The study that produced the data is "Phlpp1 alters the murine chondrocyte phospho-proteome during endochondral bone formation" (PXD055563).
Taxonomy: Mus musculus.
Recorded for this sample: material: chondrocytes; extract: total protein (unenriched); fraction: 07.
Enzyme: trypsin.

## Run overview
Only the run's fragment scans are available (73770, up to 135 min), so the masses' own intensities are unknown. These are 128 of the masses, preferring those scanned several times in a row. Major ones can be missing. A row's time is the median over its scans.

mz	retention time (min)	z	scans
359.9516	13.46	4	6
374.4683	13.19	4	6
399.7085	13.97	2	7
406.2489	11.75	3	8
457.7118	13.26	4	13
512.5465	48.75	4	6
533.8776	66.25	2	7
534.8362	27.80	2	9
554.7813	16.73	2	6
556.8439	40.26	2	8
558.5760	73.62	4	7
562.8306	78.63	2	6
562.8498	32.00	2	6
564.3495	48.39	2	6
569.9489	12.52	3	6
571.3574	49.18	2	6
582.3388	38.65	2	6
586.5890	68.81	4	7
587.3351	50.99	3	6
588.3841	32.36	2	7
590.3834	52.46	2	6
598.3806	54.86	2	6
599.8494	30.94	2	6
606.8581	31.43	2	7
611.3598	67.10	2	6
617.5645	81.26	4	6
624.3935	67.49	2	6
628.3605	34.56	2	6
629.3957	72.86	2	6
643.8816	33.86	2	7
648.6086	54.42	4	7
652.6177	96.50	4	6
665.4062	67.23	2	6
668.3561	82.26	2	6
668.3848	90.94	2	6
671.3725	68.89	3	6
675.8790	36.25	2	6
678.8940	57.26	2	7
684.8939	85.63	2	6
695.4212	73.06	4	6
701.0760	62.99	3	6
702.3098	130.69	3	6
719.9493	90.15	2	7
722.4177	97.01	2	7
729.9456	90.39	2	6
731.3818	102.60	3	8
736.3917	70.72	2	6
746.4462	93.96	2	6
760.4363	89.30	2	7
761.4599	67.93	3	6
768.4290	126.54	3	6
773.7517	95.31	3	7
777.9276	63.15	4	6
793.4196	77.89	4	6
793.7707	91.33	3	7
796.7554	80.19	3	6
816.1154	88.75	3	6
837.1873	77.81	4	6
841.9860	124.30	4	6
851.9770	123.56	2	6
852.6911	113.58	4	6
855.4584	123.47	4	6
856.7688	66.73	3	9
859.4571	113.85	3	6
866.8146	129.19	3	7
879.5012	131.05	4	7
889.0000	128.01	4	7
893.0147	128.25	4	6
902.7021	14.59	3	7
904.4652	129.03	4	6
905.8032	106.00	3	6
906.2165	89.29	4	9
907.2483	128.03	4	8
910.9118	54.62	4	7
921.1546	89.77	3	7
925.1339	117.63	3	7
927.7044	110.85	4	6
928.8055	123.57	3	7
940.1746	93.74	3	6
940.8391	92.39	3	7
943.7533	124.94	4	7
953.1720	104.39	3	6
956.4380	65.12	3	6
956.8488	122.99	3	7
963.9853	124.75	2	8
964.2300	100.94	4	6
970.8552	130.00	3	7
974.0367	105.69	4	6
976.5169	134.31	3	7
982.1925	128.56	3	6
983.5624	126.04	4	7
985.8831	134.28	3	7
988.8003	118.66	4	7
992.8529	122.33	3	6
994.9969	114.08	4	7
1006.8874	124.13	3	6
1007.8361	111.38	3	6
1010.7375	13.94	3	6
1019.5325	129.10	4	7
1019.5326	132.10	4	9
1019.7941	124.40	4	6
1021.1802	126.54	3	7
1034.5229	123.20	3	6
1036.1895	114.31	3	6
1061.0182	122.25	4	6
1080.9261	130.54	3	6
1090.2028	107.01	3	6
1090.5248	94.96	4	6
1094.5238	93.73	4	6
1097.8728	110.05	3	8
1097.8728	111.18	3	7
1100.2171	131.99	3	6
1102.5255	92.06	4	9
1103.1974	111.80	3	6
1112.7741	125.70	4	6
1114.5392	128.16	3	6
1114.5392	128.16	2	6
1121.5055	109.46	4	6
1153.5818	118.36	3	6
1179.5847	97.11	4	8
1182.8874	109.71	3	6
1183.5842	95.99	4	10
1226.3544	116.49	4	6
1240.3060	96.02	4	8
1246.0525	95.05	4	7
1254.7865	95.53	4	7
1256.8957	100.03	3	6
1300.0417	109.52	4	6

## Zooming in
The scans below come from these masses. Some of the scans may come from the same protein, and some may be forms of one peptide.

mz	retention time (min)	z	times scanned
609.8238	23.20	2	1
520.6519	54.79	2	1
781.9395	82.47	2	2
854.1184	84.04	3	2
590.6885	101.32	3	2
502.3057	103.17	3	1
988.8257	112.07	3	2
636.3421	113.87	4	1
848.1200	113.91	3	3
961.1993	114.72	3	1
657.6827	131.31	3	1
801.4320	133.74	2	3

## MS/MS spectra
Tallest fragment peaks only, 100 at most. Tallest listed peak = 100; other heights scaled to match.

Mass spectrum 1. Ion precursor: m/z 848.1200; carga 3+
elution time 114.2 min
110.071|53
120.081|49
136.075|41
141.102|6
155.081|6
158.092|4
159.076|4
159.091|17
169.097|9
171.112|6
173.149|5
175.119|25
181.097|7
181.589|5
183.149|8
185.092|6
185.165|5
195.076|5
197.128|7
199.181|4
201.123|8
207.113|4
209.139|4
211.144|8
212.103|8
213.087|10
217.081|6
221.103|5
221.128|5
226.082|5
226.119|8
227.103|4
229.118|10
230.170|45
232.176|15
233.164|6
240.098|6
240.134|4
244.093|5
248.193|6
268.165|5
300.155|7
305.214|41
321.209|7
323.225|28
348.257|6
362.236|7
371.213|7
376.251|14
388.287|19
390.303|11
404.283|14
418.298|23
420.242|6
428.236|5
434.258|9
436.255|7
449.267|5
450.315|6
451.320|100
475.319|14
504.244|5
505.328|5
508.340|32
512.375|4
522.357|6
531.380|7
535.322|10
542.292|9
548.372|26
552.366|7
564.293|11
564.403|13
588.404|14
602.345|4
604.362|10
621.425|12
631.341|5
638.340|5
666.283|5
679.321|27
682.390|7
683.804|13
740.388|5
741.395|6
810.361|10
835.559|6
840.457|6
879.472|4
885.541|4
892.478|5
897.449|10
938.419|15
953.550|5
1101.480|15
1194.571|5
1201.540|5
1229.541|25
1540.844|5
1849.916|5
Interpretation: [TMTpro]-GSN[Deamidated]DMQYQHVIETLIGK[TMTpro]
Match probability: 0.99
Close rivals: n/a
Source protein: T-complex protein 1 subunit epsilon (Cct5, P80316)
Peak labels: {"imm(H)": 110.071, "imm(Y)": 136.075, "tag ion": 305.214, "b1": 362.236, "b2": 449.267, "y1": 451.320, "y2": 508.340, "b3": 564.293, "y3": 621.425, "b4": 679.321, "b9²⁺": 683.804, "b5": 810.361, "y5": 835.559, "b6": 938.419, "b7": 1101.480, "a8": 1201.540, "b8": 1229.541}

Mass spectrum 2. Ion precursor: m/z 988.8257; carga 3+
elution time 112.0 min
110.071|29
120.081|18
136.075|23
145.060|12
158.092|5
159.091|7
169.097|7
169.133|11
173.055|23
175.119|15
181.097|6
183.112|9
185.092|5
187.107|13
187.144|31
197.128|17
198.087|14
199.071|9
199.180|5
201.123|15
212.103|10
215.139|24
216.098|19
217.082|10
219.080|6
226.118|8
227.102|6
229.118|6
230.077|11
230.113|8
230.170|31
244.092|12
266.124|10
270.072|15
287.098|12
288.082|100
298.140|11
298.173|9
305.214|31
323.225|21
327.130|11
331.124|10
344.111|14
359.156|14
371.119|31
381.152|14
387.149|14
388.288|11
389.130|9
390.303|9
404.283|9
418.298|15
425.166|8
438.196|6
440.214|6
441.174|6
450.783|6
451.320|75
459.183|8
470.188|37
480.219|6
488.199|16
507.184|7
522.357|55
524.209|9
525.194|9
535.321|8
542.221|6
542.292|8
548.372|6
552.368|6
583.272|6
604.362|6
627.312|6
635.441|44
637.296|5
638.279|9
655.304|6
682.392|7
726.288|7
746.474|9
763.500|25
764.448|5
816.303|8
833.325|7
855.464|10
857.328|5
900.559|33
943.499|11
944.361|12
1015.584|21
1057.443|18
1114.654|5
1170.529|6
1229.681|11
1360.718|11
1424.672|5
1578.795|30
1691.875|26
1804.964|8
Interpretation: DGDVTITNDGATILSMMDVDHQIAK[TMTpro]
Match probability: 0.99
Close rivals: n/a
Source protein: T-complex protein 1 subunit epsilon (Cct5, P80316)
Peak labels: {"imm(H)": 110.071, "a2": 145.060, "b2": 173.055, "int(VT-H2O)": 183.112, "int(TI-CO)": 187.144, "int(TI-H2O)": 197.128, "int(TN-H2O)": 198.087, "int(VT)": 201.123, "int(GAT-H2O)": 212.103, "int(TI)": 215.139, "int(TN)": 216.098, "int(SM)": 219.080, "int(ND)": 230.077, "int(GAT)": 230.113, "int(DGA)": 244.092, "int(HQ)": 266.124, "b3-H2O": 270.072, "int(NDG)": 287.098, "b3": 288.082, "tag ion": 305.214, "int(TND)": 331.124, "a4": 359.156, "int(DHQ)": 381.152, "b4": 387.149, "y5²⁺": 450.783, "y1": 451.320, "b5-H2O": 470.188, "int(VDHQ)": 480.219, "b5": 488.199, "y2": 522.357, "b6-H2O": 583.272, "y3": 635.441, "y4-NH3": 746.474, "y4": 763.500, "y5": 900.559, "y6": 1015.584, "y7": 1114.654, "y8": 1229.681, "y9": 1360.718, "y11": 1578.795, "y12": 1691.875, "y13": 1804.964}

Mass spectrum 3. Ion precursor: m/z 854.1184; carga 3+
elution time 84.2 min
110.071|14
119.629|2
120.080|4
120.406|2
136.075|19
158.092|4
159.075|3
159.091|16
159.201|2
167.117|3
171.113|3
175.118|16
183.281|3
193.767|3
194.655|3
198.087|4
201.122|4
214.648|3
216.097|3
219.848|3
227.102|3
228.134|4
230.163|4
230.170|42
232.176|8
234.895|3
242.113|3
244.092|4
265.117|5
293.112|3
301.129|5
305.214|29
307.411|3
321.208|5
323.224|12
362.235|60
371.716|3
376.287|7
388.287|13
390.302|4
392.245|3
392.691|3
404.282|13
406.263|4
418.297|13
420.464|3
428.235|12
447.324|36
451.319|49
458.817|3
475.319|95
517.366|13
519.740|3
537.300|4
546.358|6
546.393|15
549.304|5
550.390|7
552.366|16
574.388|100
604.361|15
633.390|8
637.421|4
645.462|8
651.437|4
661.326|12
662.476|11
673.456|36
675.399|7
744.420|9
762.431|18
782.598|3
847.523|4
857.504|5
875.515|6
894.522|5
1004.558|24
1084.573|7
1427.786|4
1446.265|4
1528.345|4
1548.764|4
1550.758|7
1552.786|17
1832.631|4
Interpretation: [TMTpro]-LQESIEYEDLGNNNSVK[TMTpro]
Match probability: 0.99
Close rivals: n/a
Source protein: General transcription factor IIH subunit 1 (Gtf2h1, Q9DBA9)
Peak labels: {"imm(Y)": 136.075, "tag ion": 305.214, "a1": 390.302, "b1": 418.297, "y1": 451.319, "b2": 546.358, "y2": 550.390, "y3": 637.421, "b3": 675.399, "b4-H2O": 744.420, "b4": 762.431, "a5": 847.523, "b5-H2O": 857.504, "b5": 875.515, "b6": 1004.558}

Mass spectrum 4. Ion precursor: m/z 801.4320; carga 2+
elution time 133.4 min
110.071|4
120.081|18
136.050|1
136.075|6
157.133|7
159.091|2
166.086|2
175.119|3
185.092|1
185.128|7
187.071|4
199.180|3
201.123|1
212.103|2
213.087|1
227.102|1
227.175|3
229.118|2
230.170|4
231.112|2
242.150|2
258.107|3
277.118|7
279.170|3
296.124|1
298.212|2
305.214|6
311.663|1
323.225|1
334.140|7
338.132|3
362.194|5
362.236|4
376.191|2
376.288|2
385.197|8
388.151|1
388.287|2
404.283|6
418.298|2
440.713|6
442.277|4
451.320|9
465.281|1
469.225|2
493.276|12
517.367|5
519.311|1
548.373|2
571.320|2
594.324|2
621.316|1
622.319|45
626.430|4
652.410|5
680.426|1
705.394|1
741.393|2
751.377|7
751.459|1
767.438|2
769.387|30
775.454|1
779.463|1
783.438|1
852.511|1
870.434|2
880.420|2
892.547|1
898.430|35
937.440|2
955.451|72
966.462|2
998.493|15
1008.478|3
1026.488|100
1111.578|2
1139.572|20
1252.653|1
Interpretation: [TMTpro]-GMEFEGAIIALF
Match probability: 0.99
Close rivals: n/a
Source protein: Protein transport protein Sec61 subunit alpha isoform 1 (Sec61a1, P61620)
Peak labels: {"imm(F)": 120.081, "int(AI-CO)": 157.133, "y1": 166.086, "int(AI)": 185.128, "int(EG)": 187.071, "int(II-CO)": 199.180, "int(II)": 227.175, "int(GAI)": 242.150, "int(EGA)": 258.107, "int(EF)": 277.118, "y2": 279.170, "int(AII)": 298.212, "tag ion": 305.214, "int(FEG)": 334.140, "b1": 362.236, "a2": 465.281, "b2": 493.276, "a3": 594.324, "b3": 622.319, "a4": 741.393, "b4-H2O": 751.377, "b4": 769.387, "a5": 870.434, "b5-H2O": 880.420, "b5": 898.430, "b6-H2O": 937.440, "b6": 955.451, "a7": 998.493, "b7-H2O": 1008.478, "b7": 1026.488, "a8": 1111.578, "b8": 1139.572, "b9": 1252.653}

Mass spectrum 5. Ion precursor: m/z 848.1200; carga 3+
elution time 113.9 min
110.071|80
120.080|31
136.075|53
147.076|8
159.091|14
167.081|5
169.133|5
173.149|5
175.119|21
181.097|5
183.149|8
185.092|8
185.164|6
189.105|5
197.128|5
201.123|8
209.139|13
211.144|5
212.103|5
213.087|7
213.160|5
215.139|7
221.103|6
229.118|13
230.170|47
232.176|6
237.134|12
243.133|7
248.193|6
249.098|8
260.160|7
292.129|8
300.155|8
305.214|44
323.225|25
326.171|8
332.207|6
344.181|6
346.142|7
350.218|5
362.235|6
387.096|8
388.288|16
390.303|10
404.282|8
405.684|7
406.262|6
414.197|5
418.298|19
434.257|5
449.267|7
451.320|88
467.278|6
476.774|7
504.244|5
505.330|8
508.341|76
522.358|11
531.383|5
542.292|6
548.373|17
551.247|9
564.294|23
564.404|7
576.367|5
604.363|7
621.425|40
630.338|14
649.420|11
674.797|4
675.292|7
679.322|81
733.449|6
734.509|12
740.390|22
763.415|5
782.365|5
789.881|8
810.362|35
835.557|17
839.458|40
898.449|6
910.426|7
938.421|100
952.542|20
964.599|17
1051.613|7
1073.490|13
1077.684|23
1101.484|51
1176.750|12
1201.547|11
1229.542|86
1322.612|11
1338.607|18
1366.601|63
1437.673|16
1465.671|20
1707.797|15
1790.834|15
Same precursor as scan 1 and at about the same time. Shared peaks include scan 1's b5, b6, b7, b8, y1, y2, y3 and y5.
Interpretation: [TMTpro]-GSN[Deamidated]DMQYQHVIETLIGK[TMTpro]
Match probability: 0.99
Close rivals: n/a
Source protein: T-complex protein 1 subunit epsilon (Cct5, P80316)
Peak labels: {"imm(H)": 110.071, "imm(Y)": 136.075, "int(VI-CO)": 185.164, "int(TL-H2O)": 197.128, "int(HV-CO)": 209.139, "int(VI)": 213.160, "int(TL)": 215.139, "int(HV)": 237.134, "int(IE)": 243.133, "int(QY)": 292.129, "tag ion": 305.214, "int(IET-H2O)": 326.171, "int(IET)": 344.181, "int(HVI)": 350.218, "b1": 362.235, "b2": 449.267, "y1": 451.320, "y2": 508.341, "b3": 564.294, "y3": 621.425, "b9-H2O²⁺": 674.797, "b9-NH3²⁺": 675.292, "b4": 679.322, "y4": 734.509, "a5": 782.365, "b11²⁺": 789.881, "b5": 810.362, "y5": 835.557, "a6": 910.426, "b6": 938.421, "y6": 964.599, "a7": 1073.490, "y7": 1077.684, "b7": 1101.484, "y8": 1176.750, "a8": 1201.547, "b8": 1229.542, "a9": 1338.607, "b9": 1366.601, "a10": 1437.673, "b10": 1465.671, "b12": 1707.797, "b13-H2O": 1790.834}

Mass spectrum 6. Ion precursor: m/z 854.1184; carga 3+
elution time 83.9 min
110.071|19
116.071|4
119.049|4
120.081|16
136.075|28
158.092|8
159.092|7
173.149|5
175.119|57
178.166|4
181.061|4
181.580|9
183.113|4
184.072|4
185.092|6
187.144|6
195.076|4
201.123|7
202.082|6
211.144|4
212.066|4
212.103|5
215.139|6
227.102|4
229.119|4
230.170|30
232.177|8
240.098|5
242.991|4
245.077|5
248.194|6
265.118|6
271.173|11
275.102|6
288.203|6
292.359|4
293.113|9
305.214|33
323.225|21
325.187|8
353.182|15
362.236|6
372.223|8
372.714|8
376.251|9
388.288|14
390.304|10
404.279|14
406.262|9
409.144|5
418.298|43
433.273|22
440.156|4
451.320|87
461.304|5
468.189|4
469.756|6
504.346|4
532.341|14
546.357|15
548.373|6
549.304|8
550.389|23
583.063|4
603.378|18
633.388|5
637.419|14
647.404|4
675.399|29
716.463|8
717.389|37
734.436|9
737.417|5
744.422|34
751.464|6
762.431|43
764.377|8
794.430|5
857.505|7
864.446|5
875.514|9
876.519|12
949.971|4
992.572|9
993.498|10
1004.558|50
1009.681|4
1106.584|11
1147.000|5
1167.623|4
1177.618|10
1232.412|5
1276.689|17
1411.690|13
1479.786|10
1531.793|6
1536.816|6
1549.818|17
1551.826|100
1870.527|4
Same precursor as scan 3 and at about the same time. The peaks in common include that scan's b2, b3, b4, b5, b6, y1, y2 and y3.
Interpretation: [TMTpro]-LQESIEYEDLGNNNSVK[TMTpro]
Match probability: 0.99
Close rivals: n/a
Source protein: General transcription factor IIH subunit 1 (Gtf2h1, Q9DBA9)
Peak labels: {"imm(Y)": 136.075, "tag ion": 305.214, "a1": 390.304, "b1": 418.298, "y1": 451.320, "b2": 546.357, "y2": 550.389, "y3": 637.419, "a3": 647.404, "b3": 675.399, "y4-NH3": 734.436, "b4-H2O": 744.422, "y4": 751.464, "b4": 762.431, "b5-H2O": 857.505, "b5": 875.514, "b6": 1004.558, "b7": 1167.623, "b9": 1411.690}

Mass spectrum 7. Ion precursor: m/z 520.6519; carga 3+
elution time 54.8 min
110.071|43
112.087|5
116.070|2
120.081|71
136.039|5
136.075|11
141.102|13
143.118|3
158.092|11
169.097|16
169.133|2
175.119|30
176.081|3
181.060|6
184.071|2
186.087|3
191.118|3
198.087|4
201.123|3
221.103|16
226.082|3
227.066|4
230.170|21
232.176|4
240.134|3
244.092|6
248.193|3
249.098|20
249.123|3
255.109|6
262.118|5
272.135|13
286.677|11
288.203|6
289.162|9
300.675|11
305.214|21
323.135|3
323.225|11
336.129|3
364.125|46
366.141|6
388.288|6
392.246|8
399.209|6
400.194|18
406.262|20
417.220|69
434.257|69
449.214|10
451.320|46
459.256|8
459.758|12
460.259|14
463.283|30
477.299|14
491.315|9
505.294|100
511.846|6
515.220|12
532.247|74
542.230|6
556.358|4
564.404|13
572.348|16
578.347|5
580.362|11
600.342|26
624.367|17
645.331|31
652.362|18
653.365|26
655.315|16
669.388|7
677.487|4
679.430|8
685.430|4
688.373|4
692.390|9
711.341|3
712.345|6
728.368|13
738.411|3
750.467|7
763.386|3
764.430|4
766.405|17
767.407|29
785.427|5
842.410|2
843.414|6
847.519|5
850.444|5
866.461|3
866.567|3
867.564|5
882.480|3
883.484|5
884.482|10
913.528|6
Interpretation: [TMTpro]-TGHLPAVEK[TMTpro]
Match probability: 0.99
Close rivals: n/a
Source protein: Ankyrin repeat and SAM domain-containing protein 1A (Anks1a, P59672)
Peak labels: {"imm(H)": 110.071, "b3²⁺": 300.675, "tag ion": 305.214, "b1": 406.262, "y1": 451.320, "b2": 463.283, "a3": 572.348, "y2": 580.362, "b3": 600.342, "y3": 679.430, "y4": 750.467, "y5": 847.519}

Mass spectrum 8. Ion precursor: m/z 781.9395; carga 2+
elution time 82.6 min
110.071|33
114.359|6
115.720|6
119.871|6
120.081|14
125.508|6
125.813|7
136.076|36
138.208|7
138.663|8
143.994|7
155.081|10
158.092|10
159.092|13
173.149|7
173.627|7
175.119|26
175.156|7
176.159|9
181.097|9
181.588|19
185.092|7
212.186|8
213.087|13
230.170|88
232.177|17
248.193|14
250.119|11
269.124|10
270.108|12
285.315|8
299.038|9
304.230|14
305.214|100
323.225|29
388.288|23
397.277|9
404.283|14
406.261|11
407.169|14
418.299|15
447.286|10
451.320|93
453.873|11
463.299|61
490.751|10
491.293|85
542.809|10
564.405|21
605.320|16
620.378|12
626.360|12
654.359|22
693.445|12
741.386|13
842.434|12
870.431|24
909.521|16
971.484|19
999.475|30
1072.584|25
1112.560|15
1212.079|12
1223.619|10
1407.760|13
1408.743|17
Interpretation: [TMTpro]-WYSEELK[TMTpro]
Match probability: 0.99
Close rivals: n/a
Source protein: Early endosome antigen 1 (Eea1, Q8BL66)
Peak labels: {"imm(Y)": 136.076, "imm(W)": 159.092, "tag ion": 305.214, "y1": 451.320, "a1": 463.299, "b1": 491.293, "y2": 564.405, "a2": 626.360, "b2": 654.359, "y3": 693.445, "b3": 741.386, "a4": 842.434, "b4": 870.431, "y5": 909.521, "a5": 971.484, "b5": 999.475, "y6": 1072.584, "b6": 1112.560}

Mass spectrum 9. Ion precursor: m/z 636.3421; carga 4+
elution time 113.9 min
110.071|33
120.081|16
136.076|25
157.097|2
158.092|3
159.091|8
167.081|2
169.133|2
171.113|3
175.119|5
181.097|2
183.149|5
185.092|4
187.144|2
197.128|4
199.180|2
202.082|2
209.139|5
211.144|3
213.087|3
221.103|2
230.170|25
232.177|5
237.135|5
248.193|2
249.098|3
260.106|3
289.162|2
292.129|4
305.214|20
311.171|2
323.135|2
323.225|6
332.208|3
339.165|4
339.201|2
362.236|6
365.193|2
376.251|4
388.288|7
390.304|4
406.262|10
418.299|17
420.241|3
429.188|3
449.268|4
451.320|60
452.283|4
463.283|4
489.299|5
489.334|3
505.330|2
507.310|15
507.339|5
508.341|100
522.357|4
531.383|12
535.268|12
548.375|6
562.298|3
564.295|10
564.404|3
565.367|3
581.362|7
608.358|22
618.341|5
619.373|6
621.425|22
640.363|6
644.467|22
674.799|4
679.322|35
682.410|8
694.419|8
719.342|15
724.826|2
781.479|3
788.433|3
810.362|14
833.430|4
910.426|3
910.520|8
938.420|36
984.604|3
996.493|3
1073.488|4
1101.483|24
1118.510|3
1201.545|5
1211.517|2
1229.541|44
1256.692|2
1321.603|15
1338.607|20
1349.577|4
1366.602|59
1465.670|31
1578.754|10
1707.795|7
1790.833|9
The same neutral mass as scan 1, in a different charge state and at about the same time. Recurring here: that scan's b4, b5, b6, b7, b8, y1, y2 and y3.
Interpretation: [TMTpro]-GSN[Deamidated]DMQYQHVIETLIGK[TMTpro]
Match probability: 0.99
Close rivals: n/a
Source protein: T-complex protein 1 subunit epsilon (Cct5, P80316)
Peak labels: {"imm(H)": 110.071, "imm(Y)": 136.076, "int(IG)": 171.113, "int(HV-CO)": 209.139, "int(HV)": 237.135, "int(MQ)": 260.106, "int(QY)": 292.129, "tag ion": 305.214, "b1": 362.236, "int(QHV)": 365.193, "int(YQH)": 429.188, "b2": 449.268, "y1": 451.320, "y2": 508.341, "b3": 564.295, "y3": 621.425, "b9-H2O²⁺": 674.799, "b4": 679.322, "b10-NH3²⁺": 724.826, "b5": 810.362, "a6": 910.426, "b6": 938.420, "a7": 1073.488, "b7": 1101.483, "a8": 1201.545, "b8": 1229.541, "a9": 1338.607, "b9-NH3": 1349.577, "b9": 1366.602, "b10": 1465.670, "b11": 1578.754, "b12": 1707.795, "b13-H2O": 1790.833}

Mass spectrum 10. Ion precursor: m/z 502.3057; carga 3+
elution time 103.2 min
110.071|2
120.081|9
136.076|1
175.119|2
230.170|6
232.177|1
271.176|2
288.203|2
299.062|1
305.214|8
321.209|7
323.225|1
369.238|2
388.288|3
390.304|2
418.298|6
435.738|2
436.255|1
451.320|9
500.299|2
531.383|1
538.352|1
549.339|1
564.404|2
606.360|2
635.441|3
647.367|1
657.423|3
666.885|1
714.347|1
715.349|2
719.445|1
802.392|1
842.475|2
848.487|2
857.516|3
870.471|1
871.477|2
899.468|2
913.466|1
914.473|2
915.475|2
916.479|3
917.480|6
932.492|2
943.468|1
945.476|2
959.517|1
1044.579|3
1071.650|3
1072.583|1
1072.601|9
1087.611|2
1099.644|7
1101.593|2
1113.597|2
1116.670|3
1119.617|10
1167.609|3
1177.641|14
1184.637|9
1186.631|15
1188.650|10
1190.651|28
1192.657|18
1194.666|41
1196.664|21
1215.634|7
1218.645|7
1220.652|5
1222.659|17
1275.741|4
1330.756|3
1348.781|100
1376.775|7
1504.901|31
Interpretation: [TMTpro]-LMGLEALK[TMTpro] with a sodium ion in place of a proton (+21.982 Da); the site is not settled
Match probability: 0.40
Close rivals: n/a
Source protein: T-complex protein 1 subunit epsilon (Cct5, P80316), if the peptide is right
Peak labels: {"tag ion": 305.214, "a1": 390.304, "b1": 418.298, "y1": 451.320, "b2": 549.339, "y2": 564.404, "b3": 606.360, "y3": 635.441, "b4": 719.445, "a5": 842.475, "b5": 870.471, "y7": 1087.611, "parent": 1504.901}

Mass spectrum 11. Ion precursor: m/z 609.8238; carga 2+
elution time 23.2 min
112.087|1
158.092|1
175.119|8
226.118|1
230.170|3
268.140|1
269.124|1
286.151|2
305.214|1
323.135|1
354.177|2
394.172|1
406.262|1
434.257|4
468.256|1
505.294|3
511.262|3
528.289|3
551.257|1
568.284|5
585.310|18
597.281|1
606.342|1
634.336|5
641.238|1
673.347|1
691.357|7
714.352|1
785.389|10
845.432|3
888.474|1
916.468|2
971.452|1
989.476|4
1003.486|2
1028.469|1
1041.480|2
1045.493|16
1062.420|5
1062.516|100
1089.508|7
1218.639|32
Interpretation: [TMTpro]-EAEGPGAQR
Match probability: 0.99
Close rivals: n/a
Source protein: KIF-binding protein (Kifbp, Q6ZPU9)
Peak labels: {"imm(R-NH3)": 112.087, "y1-NH3": 158.092, "y1": 175.119, "int(PGA)": 226.118, "y2-NH3": 286.151, "tag ion": 305.214, "int(PGAQ)": 354.177, "a1": 406.262, "b1": 434.257, "b2": 505.294, "y5-NH3": 511.262, "y5": 528.289, "y6-NH3": 568.284, "y6": 585.310, "a3": 606.342, "b3": 634.336, "b4-H2O": 673.347, "b4": 691.357, "y7": 714.352, "y8": 785.389, "b6": 845.432, "a7": 888.474, "b7": 916.468, "parent": 1218.639}

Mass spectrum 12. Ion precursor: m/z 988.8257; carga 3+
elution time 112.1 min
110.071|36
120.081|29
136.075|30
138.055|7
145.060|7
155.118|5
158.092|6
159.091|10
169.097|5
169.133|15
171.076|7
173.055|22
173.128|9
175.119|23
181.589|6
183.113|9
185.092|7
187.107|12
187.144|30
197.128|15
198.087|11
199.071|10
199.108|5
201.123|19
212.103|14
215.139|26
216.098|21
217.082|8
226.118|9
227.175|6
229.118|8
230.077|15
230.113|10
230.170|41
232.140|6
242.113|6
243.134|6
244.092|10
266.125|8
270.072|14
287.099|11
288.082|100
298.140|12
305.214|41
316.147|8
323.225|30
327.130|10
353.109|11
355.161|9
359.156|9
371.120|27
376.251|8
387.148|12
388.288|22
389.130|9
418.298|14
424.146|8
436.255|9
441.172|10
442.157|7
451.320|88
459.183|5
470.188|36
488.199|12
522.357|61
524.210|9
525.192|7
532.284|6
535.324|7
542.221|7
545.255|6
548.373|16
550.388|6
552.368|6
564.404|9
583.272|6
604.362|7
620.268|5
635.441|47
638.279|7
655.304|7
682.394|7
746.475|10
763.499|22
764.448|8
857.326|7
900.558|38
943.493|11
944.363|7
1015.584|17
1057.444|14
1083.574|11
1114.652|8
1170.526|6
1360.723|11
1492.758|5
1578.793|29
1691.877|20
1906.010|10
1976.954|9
The same precursor as scan 2 and at about the same time. Shared peaks include that scan's y3, y4, y5, y6, y7, y9, y11 and y12.
Interpretation: DGDVTITNDGATILSMMDVDHQIAK[TMTpro]
Match probability: 0.99
Close rivals: n/a
Source protein: T-complex protein 1 subunit epsilon (Cct5, P80316)
Peak labels: {"imm(H)": 110.071, "a2": 145.060, "b2": 173.055, "int(GAT-H2O)": 212.103, "int(GAT)": 230.113, "int(DGA)": 244.092, "b3-H2O": 270.072, "int(NDG)": 287.099, "b3": 288.082, "tag ion": 305.214, "a4": 359.156, "b4": 387.148, "y1": 451.320, "b5-H2O": 470.188, "b5": 488.199, "y2": 522.357, "b6-H2O": 583.272, "y3": 635.441, "y4-NH3": 746.475, "y4": 763.499, "y5": 900.558, "y6": 1015.584, "y7": 1114.652, "y9": 1360.723, "y11": 1578.793, "y12": 1691.877, "y14": 1906.010}

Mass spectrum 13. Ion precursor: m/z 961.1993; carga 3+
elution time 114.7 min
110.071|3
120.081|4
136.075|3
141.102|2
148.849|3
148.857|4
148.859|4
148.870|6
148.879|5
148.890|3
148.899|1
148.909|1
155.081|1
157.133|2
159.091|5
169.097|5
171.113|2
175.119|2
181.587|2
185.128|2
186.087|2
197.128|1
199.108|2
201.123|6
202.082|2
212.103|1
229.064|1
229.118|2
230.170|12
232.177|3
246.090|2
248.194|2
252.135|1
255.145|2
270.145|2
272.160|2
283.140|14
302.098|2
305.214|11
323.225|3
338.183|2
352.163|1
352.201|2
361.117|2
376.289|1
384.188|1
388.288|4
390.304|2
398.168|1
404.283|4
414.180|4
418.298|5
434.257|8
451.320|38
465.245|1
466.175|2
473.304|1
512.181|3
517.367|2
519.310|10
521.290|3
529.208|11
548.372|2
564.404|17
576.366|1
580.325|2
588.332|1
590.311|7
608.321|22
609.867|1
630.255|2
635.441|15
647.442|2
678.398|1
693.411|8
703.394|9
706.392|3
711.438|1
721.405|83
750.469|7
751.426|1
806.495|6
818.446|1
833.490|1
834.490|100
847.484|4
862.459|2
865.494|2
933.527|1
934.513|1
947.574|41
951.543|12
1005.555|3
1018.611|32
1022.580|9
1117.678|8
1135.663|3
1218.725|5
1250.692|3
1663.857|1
Interpretation: [TMTpro]-ESSLILAVTPANMDLANSDALK[TMTpro]
Match probability: 0.99
Close rivals: n/a
Source protein: Dynamin-2 (Dnm2, P39054)
Peak labels: {"int(PA-CO)": 141.102, "int(LA-CO)": 157.133, "int(PA)": 169.097, "int(AV)": 171.113, "int(LA)": 185.128, "int(AN)": 186.087, "int(TP)": 199.108, "int(SL)": 201.123, "int(NS)": 202.082, "int(DL)": 229.118, "int(NM)": 246.090, "int(TPA-H2O)": 252.135, "int(TPA)": 270.145, "int(AVT)": 272.160, "int(PAN)": 283.140, "tag ion": 305.214, "int(NMD)": 361.117, "int(TPAN)": 384.188, "int(PANM)": 414.180, "b1": 434.257, "y1": 451.320, "b2": 521.290, "int(PANMD)": 529.208, "y2": 564.404, "a3": 580.325, "b3-H2O": 590.311, "b3": 608.321, "y3": 635.441, "a4": 693.411, "b4-H2O": 703.394, "b4": 721.405, "y4": 750.469, "a5": 806.495, "b5": 834.490, "y6-H2O": 933.527, "y6-NH3": 934.513, "b6": 947.574, "y6": 951.543, "y7-NH3": 1005.555, "b7": 1018.611, "y7": 1022.580, "b8": 1117.678, "y8": 1135.663, "b9": 1218.725, "y9": 1250.692, "y13": 1663.857}

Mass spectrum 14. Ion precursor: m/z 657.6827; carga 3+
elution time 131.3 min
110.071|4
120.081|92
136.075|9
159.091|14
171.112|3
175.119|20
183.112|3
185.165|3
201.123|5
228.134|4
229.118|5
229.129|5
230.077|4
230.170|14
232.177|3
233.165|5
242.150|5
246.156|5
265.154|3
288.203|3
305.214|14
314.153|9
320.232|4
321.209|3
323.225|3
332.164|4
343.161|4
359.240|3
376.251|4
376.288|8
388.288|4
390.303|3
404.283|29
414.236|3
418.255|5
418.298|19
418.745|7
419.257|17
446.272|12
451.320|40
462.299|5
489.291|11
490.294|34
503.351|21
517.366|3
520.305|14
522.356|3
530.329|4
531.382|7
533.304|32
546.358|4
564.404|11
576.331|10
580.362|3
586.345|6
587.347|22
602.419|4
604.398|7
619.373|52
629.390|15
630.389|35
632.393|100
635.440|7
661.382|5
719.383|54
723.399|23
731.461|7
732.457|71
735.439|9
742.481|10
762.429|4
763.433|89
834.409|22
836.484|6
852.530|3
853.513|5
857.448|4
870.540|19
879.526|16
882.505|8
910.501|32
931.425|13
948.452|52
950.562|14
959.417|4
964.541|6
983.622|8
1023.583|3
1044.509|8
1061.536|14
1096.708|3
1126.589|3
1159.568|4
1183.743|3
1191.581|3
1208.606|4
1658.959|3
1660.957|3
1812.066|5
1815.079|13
Interpretation: [TMTpro]-VVEMFLNDWSSIAR
Match probability: 0.99
Close rivals: n/a
Source protein: Mediator of RNA polymerase II transcription subunit 14 (Med14, A2ABV5)
Peak labels: {"imm(F)": 120.081, "imm(W)": 159.091, "y1": 175.119, "int(SI-H2O)": 183.112, "int(SI)": 201.123, "int(LN)": 228.134, "int(VE)": 229.118, "y2-NH3": 229.129, "int(ND)": 230.077, "y2": 246.156, "tag ion": 305.214, "int(LND)": 343.161, "y3": 359.240, "a1": 376.288, "b1": 404.283, "y4": 446.272, "b2": 503.351, "y5": 533.304, "a3": 604.398, "b3": 632.393, "y6": 719.383, "a4": 735.439, "b4": 763.433, "y7": 834.409, "a5": 882.505, "b5": 910.501, "y8-NH3": 931.425, "y8": 948.452, "b6": 1023.583, "y9-NH3": 1044.509, "y9": 1061.536, "y10-NH3": 1191.581, "y10": 1208.606}
Further peaks fit a co-eluting peptide: [TMTpro]-AAEFLQMLEAIK[TMTpro], 3+, precursor 658.05. Ions: y1 451.320, y2 564.404, b3 576.331, y3 635.440, b4 723.399, b5 836.484, b6 964.541

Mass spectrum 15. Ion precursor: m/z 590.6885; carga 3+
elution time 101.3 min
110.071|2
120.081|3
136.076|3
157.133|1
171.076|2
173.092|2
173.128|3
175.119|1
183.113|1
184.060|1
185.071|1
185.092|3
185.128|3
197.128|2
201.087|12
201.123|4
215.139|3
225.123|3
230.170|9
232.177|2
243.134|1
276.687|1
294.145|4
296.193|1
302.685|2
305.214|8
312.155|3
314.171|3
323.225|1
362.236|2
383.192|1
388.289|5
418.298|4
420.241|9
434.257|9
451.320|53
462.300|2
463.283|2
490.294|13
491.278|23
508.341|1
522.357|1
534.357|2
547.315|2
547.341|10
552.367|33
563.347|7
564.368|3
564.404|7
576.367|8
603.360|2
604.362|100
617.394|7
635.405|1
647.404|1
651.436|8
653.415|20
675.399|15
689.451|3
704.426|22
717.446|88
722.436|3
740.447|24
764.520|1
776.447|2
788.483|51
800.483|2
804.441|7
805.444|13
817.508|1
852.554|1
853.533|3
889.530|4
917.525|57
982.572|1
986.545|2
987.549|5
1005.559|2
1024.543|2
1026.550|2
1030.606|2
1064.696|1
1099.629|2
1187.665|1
Interpretation: [TMTpro]-DALLAELSTTK[TMTpro]
Match probability: 0.99
Close rivals: n/a
Source protein: Early endosome antigen 1 (Eea1, Q8BL66)
Peak labels: {"int(AL-CO)": 157.133, "int(AE-CO)": 173.092, "int(LS-CO)": 173.128, "int(LS-H2O)": 183.113, "int(AL)": 185.128, "int(AE)": 201.087, "int(LS)": 201.123, "int(EL-CO)": 215.139, "int(EL-H2O)": 225.123, "int(EL)": 243.134, "y2²⁺": 276.687, "tag ion": 305.214, "int(LAE)": 314.171, "b1": 420.241, "y1": 451.320, "a2": 463.283, "b2": 491.278, "y2-H2O": 534.357, "y2": 552.367, "a3": 576.367, "b3": 604.362, "y3-H2O": 635.405, "y3": 653.415, "a4": 689.451, "b4": 717.446, "y4-H2O": 722.436, "y4": 740.447, "b5": 788.483, "y5": 853.533, "a6": 889.530, "b6": 917.525, "y6": 982.572, "b7": 1030.606, "b8-H2O": 1099.629}

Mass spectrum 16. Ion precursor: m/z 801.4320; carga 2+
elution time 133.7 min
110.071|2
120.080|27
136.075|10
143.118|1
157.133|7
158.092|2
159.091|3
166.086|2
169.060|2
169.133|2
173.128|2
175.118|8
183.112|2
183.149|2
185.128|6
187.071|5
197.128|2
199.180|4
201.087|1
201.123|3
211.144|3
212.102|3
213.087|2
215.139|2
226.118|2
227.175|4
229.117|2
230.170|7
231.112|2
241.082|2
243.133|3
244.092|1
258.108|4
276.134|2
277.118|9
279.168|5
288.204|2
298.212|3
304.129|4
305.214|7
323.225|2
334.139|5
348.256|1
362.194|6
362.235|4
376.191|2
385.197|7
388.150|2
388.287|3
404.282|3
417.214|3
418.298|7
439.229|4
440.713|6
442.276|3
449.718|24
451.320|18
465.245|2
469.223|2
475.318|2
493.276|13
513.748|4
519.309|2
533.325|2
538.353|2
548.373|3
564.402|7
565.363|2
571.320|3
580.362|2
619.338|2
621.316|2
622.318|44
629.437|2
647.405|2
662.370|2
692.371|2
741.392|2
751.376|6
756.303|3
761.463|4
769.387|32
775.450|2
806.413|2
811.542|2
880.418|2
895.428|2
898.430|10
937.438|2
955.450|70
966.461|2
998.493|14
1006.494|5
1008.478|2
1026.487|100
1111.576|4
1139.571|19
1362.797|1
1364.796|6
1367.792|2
Same precursor as scan 4 and at about the same time. Shared peaks include scan 4's b3, b4, b5, b6, b7, b8, y1 and y2.
Interpretation: [TMTpro]-GMEFEGAIIALF
Match probability: 0.99
Close rivals: n/a
Source protein: Protein transport protein Sec61 subunit alpha isoform 1 (Sec61a1, P61620)
Peak labels: {"imm(F)": 120.080, "int(AI-CO)": 157.133, "y1": 166.086, "int(EG-H2O)": 169.060, "int(AI)": 185.128, "int(EG)": 187.071, "int(II-CO)": 199.180, "int(II)": 227.175, "int(EGA)": 258.108, "int(EF)": 277.118, "y2": 279.168, "int(AII)": 298.212, "tag ion": 305.214, "int(FEG)": 334.139, "b1": 362.235, "b2": 493.276, "b3": 622.318, "a4": 741.392, "b4-H2O": 751.376, "b4": 769.387, "b5-H2O": 880.418, "b5": 898.430, "b6-H2O": 937.438, "b6": 955.450, "a7": 998.493, "b7-H2O": 1008.478, "b7": 1026.487, "a8": 1111.576, "b8": 1139.571}

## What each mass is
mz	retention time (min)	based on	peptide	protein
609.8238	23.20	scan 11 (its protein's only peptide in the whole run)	[TMTpro]-EAEGPGAQR	Kifbp (rests on one peptide)
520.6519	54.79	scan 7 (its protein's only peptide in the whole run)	[TMTpro]-TGHLPAVEK[TMTpro]	Anks1a (rests on one peptide)
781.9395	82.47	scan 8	[TMTpro]-WYSEELK[TMTpro]	Eea1
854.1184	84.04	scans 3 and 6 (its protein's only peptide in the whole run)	[TMTpro]-LQESIEYEDLGNNNSVK[TMTpro]	Gtf2h1 (rests on one peptide)
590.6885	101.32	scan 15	[TMTpro]-DALLAELSTTK[TMTpro]	Eea1
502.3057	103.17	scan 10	[TMTpro]-LMGLEALK[TMTpro] with a sodium ion in place of a proton (+21.982 Da); the site is not settled (only a guess)	Cct5, if the peptide is right
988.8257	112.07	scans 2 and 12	DGDVTITNDGATILSMMDVDHQIAK[TMTpro]	Cct5
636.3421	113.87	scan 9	[TMTpro]-GSN[Deamidated]DMQYQHVIETLIGK[TMTpro]	Cct5
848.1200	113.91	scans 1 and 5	[TMTpro]-GSN[Deamidated]DMQYQHVIETLIGK[TMTpro]	Cct5
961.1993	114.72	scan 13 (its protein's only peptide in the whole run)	[TMTpro]-ESSLILAVTPANMDLANSDALK[TMTpro]	Dnm2 (rests on one peptide)
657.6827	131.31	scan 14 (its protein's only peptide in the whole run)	[TMTpro]-VVEMFLNDWSSIAR	Med14 (rests on one peptide)
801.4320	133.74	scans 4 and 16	[TMTpro]-GMEFEGAIIALF	Sec61a1

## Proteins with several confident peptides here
- Scans 1, 2, 5, 9 and 12: 2 peptides of T-complex protein 1 subunit epsilon (Cct5, P80316). These scans cover residues 65-89 and 497-513 of its 541 residues. Scan 10 may belong here too.
- Scans 8 and 15: 2 peptides of Early endosome antigen 1 (Eea1, Q8BL66). These scans cover residues 104-110 and 849-859 of its 1411 residues.